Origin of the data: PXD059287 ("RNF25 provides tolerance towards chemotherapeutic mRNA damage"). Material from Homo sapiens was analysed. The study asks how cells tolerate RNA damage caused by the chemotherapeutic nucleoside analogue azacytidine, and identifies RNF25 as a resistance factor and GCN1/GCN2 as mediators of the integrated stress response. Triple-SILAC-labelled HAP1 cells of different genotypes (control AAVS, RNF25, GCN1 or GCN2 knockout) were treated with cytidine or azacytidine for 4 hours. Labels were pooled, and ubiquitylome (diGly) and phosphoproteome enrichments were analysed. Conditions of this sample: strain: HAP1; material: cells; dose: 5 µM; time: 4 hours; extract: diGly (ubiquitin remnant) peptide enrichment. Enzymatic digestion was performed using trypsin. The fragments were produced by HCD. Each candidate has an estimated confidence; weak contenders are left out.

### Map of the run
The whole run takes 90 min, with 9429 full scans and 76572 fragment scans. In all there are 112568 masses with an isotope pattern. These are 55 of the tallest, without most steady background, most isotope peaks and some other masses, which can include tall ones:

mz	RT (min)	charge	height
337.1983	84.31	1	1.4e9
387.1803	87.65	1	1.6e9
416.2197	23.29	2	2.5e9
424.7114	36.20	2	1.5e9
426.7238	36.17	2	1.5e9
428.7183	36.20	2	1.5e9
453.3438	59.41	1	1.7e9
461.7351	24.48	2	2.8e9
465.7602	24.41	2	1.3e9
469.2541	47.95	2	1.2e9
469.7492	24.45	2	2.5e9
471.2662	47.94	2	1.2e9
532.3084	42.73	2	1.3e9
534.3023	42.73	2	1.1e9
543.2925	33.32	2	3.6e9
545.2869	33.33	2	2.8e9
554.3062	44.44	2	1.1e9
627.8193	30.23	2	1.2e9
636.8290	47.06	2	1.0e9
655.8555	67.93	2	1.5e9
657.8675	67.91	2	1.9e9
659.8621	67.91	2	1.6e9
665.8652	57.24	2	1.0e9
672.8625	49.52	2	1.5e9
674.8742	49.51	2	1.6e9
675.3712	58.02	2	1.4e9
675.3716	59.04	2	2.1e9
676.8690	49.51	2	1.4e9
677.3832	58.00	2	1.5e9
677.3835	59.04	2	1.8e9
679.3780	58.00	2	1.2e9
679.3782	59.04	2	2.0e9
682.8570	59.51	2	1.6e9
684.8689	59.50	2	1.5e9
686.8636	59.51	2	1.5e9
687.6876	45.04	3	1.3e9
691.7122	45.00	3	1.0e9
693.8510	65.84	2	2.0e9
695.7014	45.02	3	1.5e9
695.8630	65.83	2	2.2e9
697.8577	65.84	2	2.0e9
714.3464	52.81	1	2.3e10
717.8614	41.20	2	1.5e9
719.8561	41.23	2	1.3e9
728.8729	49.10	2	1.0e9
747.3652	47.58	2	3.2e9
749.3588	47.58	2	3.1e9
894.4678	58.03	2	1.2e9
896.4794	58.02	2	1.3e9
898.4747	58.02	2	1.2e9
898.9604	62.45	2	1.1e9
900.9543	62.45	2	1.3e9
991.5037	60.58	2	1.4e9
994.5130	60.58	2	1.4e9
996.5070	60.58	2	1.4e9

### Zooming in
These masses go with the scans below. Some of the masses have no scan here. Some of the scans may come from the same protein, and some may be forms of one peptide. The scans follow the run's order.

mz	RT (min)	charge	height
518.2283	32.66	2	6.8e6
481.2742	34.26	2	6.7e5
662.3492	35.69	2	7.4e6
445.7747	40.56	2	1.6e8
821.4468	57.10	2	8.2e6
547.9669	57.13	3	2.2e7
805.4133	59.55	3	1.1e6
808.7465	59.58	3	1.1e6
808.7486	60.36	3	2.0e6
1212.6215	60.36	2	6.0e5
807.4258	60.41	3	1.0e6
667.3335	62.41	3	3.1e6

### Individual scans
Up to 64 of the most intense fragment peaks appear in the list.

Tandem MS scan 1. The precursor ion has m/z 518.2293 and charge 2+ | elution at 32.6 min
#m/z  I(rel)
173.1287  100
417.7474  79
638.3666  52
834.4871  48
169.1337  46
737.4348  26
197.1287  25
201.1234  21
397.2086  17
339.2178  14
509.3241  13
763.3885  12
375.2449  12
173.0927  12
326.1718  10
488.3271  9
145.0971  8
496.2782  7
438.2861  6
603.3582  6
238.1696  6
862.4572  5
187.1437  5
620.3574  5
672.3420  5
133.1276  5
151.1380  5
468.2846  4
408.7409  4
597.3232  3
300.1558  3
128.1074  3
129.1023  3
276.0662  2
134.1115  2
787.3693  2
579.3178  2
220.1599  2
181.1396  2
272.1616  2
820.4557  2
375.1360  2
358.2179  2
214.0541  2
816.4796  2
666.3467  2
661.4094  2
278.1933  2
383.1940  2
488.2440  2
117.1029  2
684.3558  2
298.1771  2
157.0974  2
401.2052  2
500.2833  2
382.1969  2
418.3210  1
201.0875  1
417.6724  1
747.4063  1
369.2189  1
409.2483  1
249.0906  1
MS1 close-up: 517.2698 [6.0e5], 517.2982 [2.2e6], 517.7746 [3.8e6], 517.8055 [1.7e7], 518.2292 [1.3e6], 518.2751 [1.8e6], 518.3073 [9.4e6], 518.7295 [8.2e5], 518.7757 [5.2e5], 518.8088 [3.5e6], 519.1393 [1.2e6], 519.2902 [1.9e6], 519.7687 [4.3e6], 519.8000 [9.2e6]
Peak annotations: nothing assigned
Match: no reliable match

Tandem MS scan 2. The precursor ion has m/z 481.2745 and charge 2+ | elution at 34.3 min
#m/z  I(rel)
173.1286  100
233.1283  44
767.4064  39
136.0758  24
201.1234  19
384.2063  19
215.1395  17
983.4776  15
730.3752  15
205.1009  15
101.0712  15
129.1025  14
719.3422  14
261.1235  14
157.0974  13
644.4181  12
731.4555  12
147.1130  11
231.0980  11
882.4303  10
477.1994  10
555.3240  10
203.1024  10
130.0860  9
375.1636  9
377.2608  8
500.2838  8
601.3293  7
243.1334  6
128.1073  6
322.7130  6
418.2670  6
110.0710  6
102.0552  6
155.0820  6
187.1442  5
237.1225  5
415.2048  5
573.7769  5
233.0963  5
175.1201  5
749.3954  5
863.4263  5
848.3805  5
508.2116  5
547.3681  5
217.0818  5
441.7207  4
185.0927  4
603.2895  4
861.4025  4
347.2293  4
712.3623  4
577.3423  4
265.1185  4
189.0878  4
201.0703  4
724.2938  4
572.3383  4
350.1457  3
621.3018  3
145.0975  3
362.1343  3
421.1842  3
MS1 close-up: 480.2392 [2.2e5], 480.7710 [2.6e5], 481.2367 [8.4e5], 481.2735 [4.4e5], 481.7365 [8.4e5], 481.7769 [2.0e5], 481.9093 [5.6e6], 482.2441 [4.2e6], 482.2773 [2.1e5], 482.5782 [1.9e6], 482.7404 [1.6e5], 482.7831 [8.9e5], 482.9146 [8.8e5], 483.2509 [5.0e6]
Peak annotations: y3 +PVR[Label:13C(6)] 377.2608; y5 +GI 547.3681; y6 +P 644.4181; y6²⁺ 322.7130; y7 +S 731.4555; b2 +TE 231.0980; a2 203.1024; immonium E 102.0552
Match: TESPGIPVR[Label:13C(6)]
Certainty: 60%
Source protein: Zinc finger protein 362 (ZNF362, Q5T0B9), if the peptide is right

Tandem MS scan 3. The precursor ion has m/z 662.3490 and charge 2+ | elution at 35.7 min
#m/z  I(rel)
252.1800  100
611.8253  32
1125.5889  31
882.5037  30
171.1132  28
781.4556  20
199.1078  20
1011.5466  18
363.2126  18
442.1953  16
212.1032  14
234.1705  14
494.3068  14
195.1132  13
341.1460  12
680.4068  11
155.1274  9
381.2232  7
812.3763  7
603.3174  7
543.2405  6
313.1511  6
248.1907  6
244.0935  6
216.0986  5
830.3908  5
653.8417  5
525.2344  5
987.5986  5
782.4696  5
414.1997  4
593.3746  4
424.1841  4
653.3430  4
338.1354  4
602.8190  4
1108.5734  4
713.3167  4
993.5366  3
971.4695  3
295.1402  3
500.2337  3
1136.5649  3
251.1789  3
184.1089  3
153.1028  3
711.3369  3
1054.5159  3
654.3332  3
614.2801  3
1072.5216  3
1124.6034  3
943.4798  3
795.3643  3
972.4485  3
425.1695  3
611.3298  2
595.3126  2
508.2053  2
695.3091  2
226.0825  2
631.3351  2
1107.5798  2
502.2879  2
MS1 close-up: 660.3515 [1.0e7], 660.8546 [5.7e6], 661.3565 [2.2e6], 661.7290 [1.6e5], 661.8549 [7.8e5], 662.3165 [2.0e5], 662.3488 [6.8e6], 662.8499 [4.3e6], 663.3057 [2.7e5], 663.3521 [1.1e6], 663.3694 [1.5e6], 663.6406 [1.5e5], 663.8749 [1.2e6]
Peak annotations: y1 +K[Label:13C(6)15N(2)] 155.1274; y2 +P 252.1800; y3 +E 381.2232; y4 +L 494.3068; y5 +V 593.3746; y6 +S 680.4068; y7 +T 781.4556; y8 +T 882.5037; y9 +E 1011.5466; y10 +N 1125.5889; y11²⁺ +P 611.8253; b2 +TP 199.1078; b3 +N 313.1511; b4 +E 442.1953; b5 +T 543.2405; b8 +TSV 830.3908; b9 +L 943.4798; b10 +E 1072.5216; y2-H2O 234.1705; y3-H2O 363.2126; y9-H2O 993.5366; y10-H2O 1107.5798; y11-H2O²⁺ 602.8190; y11-NH3²⁺ 603.3174; b3-H2O 295.1402; b4-H2O 424.1841; b4-NH3 425.1695; b5-H2O 525.2344; b7-H2O 713.3167; b8-H2O 812.3763; b10-H2O 1054.5159; a2 171.1132; a4 414.1997; precursor-H2O²⁺ 653.3430; precursor-NH3²⁺ 653.8417; PN-CO internal 184.1089; PN internal 212.1032; NE-CO internal 216.0986; NE-H2O internal 226.0825; NE internal 244.0935; PNE internal 341.1460
Match: TPNETTSVLEPK[Label:13C(6)15N(2)]
Certainty: 99%
Source protein: Arginine/serine-rich protein PNISR (PNISR, Q8TF01)

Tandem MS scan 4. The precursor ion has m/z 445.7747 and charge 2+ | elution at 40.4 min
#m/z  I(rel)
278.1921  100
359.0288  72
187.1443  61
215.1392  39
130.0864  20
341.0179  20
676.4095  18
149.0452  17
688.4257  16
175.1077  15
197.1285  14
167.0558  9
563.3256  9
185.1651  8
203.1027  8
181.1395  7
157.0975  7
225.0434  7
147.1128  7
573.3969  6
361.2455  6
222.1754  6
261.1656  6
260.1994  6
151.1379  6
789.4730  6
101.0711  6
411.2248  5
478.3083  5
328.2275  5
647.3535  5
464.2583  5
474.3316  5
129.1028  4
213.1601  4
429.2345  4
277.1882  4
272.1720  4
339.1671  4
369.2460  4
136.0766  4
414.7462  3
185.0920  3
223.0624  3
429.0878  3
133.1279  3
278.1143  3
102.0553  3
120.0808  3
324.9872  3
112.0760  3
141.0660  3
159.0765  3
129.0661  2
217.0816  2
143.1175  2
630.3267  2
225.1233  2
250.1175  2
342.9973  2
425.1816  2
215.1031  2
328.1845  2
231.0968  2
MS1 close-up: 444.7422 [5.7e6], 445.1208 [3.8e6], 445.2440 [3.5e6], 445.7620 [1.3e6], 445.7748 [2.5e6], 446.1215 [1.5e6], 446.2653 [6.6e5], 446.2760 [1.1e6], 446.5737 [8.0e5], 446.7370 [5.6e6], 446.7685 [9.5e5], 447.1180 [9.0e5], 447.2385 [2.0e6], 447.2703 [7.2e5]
Peak annotations: y1 +R[Label:13C(6)] 181.1395; y2 +P 278.1921; y4 +AD 464.2583; y5 +V 563.3256; y6 +L 676.4095; b2 +TL 215.1392; b3 +L 328.2275; y2-NH3 261.1656; b2-H2O 197.1285; a2 187.1443; LV-CO internal 185.1651; LV internal 213.1601
Match: TLLVADPR[Label:13C(6)]
Certainty: 99%
Source protein: Small ribosomal subunit protein uS9 (RPS16, P62249)

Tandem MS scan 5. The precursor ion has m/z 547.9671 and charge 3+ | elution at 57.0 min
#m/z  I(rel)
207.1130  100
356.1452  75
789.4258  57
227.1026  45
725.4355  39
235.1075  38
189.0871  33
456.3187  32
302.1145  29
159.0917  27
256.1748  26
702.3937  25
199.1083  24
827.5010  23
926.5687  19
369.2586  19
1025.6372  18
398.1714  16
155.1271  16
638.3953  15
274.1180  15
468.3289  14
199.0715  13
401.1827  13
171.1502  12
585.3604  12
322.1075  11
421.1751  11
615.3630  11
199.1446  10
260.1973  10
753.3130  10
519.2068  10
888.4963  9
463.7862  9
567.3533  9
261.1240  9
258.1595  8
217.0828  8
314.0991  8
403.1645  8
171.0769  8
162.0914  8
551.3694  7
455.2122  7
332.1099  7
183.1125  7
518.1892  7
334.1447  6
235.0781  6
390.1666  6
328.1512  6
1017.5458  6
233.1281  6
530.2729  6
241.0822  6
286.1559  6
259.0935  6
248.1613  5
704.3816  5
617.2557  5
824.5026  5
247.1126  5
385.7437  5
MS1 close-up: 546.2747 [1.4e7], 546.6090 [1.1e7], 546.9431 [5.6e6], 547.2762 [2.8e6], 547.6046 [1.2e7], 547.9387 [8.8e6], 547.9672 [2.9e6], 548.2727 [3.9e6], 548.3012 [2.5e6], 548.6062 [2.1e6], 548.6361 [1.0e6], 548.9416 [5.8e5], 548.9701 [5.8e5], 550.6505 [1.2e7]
Peak annotations: y2 +IK 260.1973; y4 +PV 456.3187; y5 +E 585.3604; y6 +K[GG] 827.5010; y7 +V 926.5687; y7²⁺ 463.7862; y8 +V 1025.6372; b2 +DT 217.0828; b3 +D 332.1099; b4 +W 518.1892; b5 +V 617.2557; y5-H2O 567.3533; b2-H2O 199.0715; b3-H2O 314.0991; a2 189.0871; DWV internal 401.1827; TDW internal 403.1645; immonium W 159.0917
Match: DTDWVVVK[GG]EPVIK
Certainty: 99%
Source protein: Phosphatidylinositol 4-kinase type 2-alpha (PI4K2A, Q9BTU6)

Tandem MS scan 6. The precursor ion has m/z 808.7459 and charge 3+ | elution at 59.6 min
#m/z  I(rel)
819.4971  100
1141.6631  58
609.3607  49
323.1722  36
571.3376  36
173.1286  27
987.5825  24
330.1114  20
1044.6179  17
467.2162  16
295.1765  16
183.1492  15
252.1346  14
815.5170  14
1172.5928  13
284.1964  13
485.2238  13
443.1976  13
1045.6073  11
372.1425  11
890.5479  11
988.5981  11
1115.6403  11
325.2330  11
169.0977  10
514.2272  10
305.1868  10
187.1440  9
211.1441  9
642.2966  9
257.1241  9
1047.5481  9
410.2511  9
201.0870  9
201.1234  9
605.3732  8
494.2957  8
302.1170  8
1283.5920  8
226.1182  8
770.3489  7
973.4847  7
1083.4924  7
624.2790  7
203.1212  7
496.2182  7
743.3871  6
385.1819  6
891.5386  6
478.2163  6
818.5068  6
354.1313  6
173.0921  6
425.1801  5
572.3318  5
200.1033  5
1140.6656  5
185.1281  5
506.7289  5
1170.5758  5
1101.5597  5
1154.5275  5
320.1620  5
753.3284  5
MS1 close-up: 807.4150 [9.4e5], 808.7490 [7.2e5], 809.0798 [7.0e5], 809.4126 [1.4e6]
Peak annotations: y1 +R[+10.0083] 185.1281; y2 +V 284.1964; y5 +PVE 609.3607; y5²⁺ 305.1868; y7 +PI 819.4971; y7²⁺ 410.2511; y8 +A 890.5479; y9 +P 987.5825; y9²⁺ 494.2957; y10 +G 1044.6179; y11 +P 1141.6631; y11²⁺ 571.3376; b2 +TC[+125.0477] 330.1114; b3 +I 443.1976; b4 +A 514.2272; b5 +Q 642.2966; b6 +Q 770.3489; b10 1083.4924; b11 +A 1154.5275; b12 +E 1283.5920; b3-H2O 425.1801; b4-H2O 496.2182; b5-H2O 624.2790; b6-NH3 753.3284; a2 302.1170; PA internal 169.0977; AE-CO internal 173.0921; PI-CO internal 183.1492; AQ internal 200.1033; AE internal 201.0870; PI internal 211.1441; GPA internal 226.1182; PGP internal 252.1346; QQ internal 257.1241; PGPA internal 323.1722; QQQ internal 385.1819
Match: TC[+125.0477]IAQQQGGAAEPGPAPIPVEVR[+10.0083]
Certainty: 90%
Source protein: Leucine-rich repeat-containing protein 14 (LRRC14, Q15048)

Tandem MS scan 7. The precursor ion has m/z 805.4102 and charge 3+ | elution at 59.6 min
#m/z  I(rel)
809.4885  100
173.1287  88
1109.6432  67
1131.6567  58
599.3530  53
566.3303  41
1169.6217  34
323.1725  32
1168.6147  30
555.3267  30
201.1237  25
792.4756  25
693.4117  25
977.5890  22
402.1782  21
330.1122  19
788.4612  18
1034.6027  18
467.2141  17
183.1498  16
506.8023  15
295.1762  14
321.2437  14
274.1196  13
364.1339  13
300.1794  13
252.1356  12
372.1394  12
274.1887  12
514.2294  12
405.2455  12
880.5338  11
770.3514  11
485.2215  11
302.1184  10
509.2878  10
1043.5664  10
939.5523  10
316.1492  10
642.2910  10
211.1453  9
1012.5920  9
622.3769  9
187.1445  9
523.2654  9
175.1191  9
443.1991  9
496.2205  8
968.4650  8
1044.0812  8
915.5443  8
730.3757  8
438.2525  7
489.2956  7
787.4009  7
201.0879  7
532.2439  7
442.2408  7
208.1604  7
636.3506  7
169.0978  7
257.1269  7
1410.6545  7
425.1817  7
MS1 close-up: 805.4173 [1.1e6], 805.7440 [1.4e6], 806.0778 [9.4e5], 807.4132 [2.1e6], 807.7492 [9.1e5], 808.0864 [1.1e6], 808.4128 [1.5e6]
Relative to scan 6, the neutral mass is about 10.01 Da lighter. Recurring here: that scan's b2, b3, b4, b5 and b6. Shifted by that mass, divided by the ion's charge: scan 6's y1 to 175.1191, y2 to 274.1887, y5 to 599.3530, y5²⁺ to 300.1794, y7 to 809.4885.
Peak annotations: y1 +R 175.1191; y2 +V 274.1887; y5 +PVE 599.3530; y5²⁺ 300.1794; y7 +PI 809.4885; y7²⁺ 405.2455; y8 +A 880.5338; y9 +P 977.5890; y9²⁺ 489.2956; y10 +G 1034.6027; y11 +P 1131.6567; y11²⁺ 566.3303; b2 +TC[+125.0477] 330.1122; b3 +I 443.1991; b4 +A 514.2294; b5 +Q 642.2910; b6 +Q 770.3514; y7-NH3 792.4756; y10-NH3²⁺ 509.2878; b3-H2O 425.1817; b4-H2O 496.2205; a2 302.1184; PA internal 169.0978; PI-CO internal 183.1498; AE internal 201.0879; PI internal 211.1453; PGP internal 252.1356; QQ internal 257.1269; PGPA internal 323.1725
Match: TC[+125.0477]IAQQQGGAAEPGPAPIPVEVR
Certainty: 90%
Source protein: Leucine-rich repeat-containing protein 14 (LRRC14, Q15048)

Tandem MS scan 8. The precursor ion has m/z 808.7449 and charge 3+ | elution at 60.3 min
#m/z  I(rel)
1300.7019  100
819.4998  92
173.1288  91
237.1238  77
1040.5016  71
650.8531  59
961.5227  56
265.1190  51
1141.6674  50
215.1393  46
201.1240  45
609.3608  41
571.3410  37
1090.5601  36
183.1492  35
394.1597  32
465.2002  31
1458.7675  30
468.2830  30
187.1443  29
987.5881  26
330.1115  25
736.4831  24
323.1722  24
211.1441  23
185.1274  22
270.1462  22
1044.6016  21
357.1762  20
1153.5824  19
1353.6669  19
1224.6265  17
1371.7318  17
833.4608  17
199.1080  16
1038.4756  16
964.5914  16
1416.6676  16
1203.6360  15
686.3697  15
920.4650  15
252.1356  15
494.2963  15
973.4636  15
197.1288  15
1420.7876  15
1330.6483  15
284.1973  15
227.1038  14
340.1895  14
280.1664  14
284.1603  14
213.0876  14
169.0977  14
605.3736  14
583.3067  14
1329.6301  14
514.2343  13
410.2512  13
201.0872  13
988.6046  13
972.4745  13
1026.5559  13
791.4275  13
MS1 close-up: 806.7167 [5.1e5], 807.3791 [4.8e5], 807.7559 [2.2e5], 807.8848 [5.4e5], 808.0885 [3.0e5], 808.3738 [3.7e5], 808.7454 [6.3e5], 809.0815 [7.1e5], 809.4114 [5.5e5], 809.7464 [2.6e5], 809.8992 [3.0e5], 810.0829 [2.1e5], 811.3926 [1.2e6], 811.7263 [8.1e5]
The same precursor as scan 6. Recurring here: that scan's y5, y7, y7²⁺, y9, y9²⁺, y10, y11 and y11²⁺.
Peak annotations: y1 +R[+10.0083] 185.1274; y2 +V 284.1973; y5 +PVE 609.3608; y7 +PI 819.4998; y7²⁺ 410.2512; y9 +PA 987.5881; y9²⁺ 494.2963; y10 +G 1044.6016; y11 +P 1141.6674; y11²⁺ 571.3410; b2 +TC[+125.0477] 330.1115; b4 +IA 514.2343; y22-NH3²⁺ 1153.5824; PGP internal 252.1356; PGPA internal 323.1722
Match: TC[+125.0477]IAQQQGGAAEPGPAPIPVEVR[+10.0083]
Certainty: 90%
Source protein: Leucine-rich repeat-containing protein 14 (LRRC14, Q15048)

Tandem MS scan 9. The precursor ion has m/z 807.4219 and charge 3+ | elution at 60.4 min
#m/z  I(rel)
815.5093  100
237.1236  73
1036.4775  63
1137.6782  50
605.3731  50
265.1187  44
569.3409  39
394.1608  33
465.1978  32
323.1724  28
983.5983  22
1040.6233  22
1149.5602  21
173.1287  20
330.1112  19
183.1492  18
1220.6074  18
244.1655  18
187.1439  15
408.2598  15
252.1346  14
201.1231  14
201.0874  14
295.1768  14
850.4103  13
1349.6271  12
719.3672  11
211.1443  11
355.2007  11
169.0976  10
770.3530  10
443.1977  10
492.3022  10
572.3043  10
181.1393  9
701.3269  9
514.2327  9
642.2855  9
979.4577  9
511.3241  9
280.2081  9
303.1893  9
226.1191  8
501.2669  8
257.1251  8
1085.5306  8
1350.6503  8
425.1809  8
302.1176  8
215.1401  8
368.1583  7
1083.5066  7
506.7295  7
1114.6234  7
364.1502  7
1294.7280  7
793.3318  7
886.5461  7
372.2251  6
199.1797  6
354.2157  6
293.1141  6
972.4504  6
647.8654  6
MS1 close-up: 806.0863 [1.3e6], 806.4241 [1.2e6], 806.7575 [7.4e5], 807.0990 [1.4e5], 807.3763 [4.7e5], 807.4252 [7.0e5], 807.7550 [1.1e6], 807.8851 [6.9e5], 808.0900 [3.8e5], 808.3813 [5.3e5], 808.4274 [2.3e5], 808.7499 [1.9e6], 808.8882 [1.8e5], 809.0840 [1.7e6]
Against scan 7, this peptide measures about 6.04 Da heavier. The peaks in common include scan 7's b2, b3, b4, b5 and b6. Moved by the same mass, divided by the ion's charge: scan 7's y5 to 605.3731, y5²⁺ to 303.1893, y7 to 815.5093, y7²⁺ to 408.2598, y9²⁺ to 492.3022.
Peak annotations: y1 +R[+6.0201] 181.1393; y2 +V 280.2081; y5 +PVE 605.3731; y5²⁺ 303.1893; y7 +PI 815.5093; y7²⁺ 408.2598; y8 +A 886.5461; y9 +P 983.5983; y9²⁺ 492.3022; y10 +G 1040.6233; y11 +P 1137.6782; y11²⁺ 569.3409; b2 +TC[+125.0477] 330.1112; b3 +I 443.1977; b4 +A 514.2327; b5 +Q 642.2855; b6 +Q 770.3530; b3-H2O 425.1809; a2 302.1176; GPA internal 226.1191; PGP internal 252.1346; GGAA internal 257.1251; PGPA internal 323.1724
Match: TC[+125.0477]IAQQQGGAAEPGPAPIPVEVR[+6.0201]
Certainty: 90%
Source protein: Leucine-rich repeat-containing protein 14 (LRRC14, Q15048)

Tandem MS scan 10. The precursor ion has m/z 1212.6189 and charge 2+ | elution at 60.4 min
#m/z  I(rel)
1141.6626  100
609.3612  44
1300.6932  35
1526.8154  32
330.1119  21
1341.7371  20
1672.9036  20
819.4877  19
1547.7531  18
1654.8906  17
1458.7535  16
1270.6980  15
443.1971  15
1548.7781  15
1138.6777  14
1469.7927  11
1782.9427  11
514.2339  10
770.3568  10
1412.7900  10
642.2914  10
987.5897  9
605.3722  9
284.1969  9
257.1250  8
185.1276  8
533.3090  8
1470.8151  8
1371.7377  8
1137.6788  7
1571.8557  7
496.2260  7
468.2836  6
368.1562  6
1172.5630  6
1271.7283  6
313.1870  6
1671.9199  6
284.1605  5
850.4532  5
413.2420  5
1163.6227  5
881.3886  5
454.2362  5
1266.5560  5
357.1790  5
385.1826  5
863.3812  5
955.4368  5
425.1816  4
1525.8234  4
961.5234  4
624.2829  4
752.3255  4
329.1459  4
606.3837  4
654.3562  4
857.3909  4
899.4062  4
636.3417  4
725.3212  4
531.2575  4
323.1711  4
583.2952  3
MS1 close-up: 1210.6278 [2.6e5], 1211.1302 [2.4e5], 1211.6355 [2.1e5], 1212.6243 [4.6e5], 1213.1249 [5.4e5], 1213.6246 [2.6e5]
Same neutral mass as scan 6, in a different charge state. The peaks in common include scan 6's b5, b6, y1, y2, y5, y7, y9 and y11.
Peak annotations: y1 +R[+10.0083] 185.1276; y2 +V 284.1969; y3 +E 413.2420; y5 +PV 609.3612; y7 +PI 819.4877; y9 +PA 987.5897; y11 +PG 1141.6626; y12 +E 1270.6980; y13 +A 1341.7371; y14 +A 1412.7900; y15 +G 1469.7927; y16 +G 1526.8154; y17 +Q 1654.8906; y18 +Q 1782.9427; b2 +TC[+125.0477] 330.1119; b3 +I 443.1971; b4 +A 514.2339; b5 +Q 642.2914; b6 +Q 770.3568; b8 +QG 955.4368; b3-H2O 425.1816; b4-H2O 496.2260; b5-H2O 624.2829; b6-H2O 752.3255; b7-NH3 881.3886; b12-NH3 1266.5560; QQ internal 257.1250; IAQ internal 313.1870; PGPA internal 323.1711; GAAE internal 329.1459; QQQ internal 385.1826; PGPAPI internal 533.3090
Match: TC[+125.0477]IAQQQGGAAEPGPAPIPVEVR[+10.0083]
Certainty: 90%
Source protein: Leucine-rich repeat-containing protein 14 (LRRC14, Q15048)

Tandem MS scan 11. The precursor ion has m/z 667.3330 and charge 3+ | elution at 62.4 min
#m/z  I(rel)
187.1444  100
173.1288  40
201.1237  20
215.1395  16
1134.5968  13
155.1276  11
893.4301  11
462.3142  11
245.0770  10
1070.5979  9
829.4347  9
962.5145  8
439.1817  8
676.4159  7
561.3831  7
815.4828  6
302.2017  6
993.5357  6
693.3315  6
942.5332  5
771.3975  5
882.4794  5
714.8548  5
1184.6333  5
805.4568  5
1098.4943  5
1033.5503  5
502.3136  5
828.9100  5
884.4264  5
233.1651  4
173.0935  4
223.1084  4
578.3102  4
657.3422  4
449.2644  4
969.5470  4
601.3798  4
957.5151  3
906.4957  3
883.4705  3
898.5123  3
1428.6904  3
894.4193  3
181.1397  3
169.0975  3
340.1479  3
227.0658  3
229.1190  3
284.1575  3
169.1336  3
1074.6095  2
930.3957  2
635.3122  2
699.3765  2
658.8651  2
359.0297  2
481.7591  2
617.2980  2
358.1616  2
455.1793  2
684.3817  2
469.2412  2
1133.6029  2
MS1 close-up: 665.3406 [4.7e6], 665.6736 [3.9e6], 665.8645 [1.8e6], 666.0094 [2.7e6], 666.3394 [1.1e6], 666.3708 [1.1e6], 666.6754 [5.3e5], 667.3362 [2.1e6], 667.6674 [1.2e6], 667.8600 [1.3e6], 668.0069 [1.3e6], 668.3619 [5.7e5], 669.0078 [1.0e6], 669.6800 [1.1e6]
Peak annotations: y1 +K[Label:13C(6)15N(2)] 155.1276; y3 +FF 449.2644; y4 +E 578.3102; y5 +D 693.3315; y6 +K[Label:13C(6)15N(2)] 829.4347; y7 +L 942.5332; y8 +Q 1070.5979; y9 +N 1184.6333; y10²⁺ +E 657.3422; y11 +D 1428.6904; y11²⁺ 714.8548; y12²⁺ +L 771.3975; y13²⁺ +D 828.9100; y14²⁺ +E 893.4301; b2 +TI 215.1395; b8 930.3957; y14-H2O²⁺ 884.4264; a2 187.1444; DL-CO internal 201.1237; ED-H2O internal 227.0658; DL internal 229.1190; ED internal 245.0770; IED internal 358.1616
Match: TIEDLDENQLK[Label:13C(6)15N(2)]DEFFK[Label:13C(6)15N(2)]
Certainty: 99%
Source protein: Damage-control phosphatase ARMT1 (ARMT1, Q9H993)

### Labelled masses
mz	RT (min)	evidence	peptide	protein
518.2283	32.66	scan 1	no label	-
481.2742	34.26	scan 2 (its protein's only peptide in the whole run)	TESPGIPVR[Label:13C(6)] (uncertain)	ZNF362, if the peptide is right (rests on one peptide)
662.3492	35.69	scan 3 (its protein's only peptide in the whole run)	TPNETTSVLEPK[Label:13C(6)15N(2)]	PNISR (rests on one peptide)
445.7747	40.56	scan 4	TLLVADPR[Label:13C(6)]	RPS16
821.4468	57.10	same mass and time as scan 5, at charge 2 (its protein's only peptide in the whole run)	DTDWVVVK[GG]EPVIK	PI4K2A (rests on one peptide)
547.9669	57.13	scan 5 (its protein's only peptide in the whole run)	DTDWVVVK[GG]EPVIK	PI4K2A (rests on one peptide)
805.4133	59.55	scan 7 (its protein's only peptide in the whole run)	TC[+125.0477]IAQQQGGAAEPGPAPIPVEVR	LRRC14 (rests on one peptide)
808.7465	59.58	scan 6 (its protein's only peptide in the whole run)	TC[+125.0477]IAQQQGGAAEPGPAPIPVEVR[+10.0083]	LRRC14 (rests on one peptide)
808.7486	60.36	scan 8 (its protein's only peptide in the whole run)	TC[+125.0477]IAQQQGGAAEPGPAPIPVEVR[+10.0083]	LRRC14 (rests on one peptide)
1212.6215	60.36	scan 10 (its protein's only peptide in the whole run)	TC[+125.0477]IAQQQGGAAEPGPAPIPVEVR[+10.0083]	LRRC14 (rests on one peptide)
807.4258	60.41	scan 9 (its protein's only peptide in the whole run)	TC[+125.0477]IAQQQGGAAEPGPAPIPVEVR[+6.0201]	LRRC14 (rests on one peptide)
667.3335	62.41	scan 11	TIEDLDENQLK[Label:13C(6)15N(2)]DEFFK[Label:13C(6)15N(2)]	ARMT1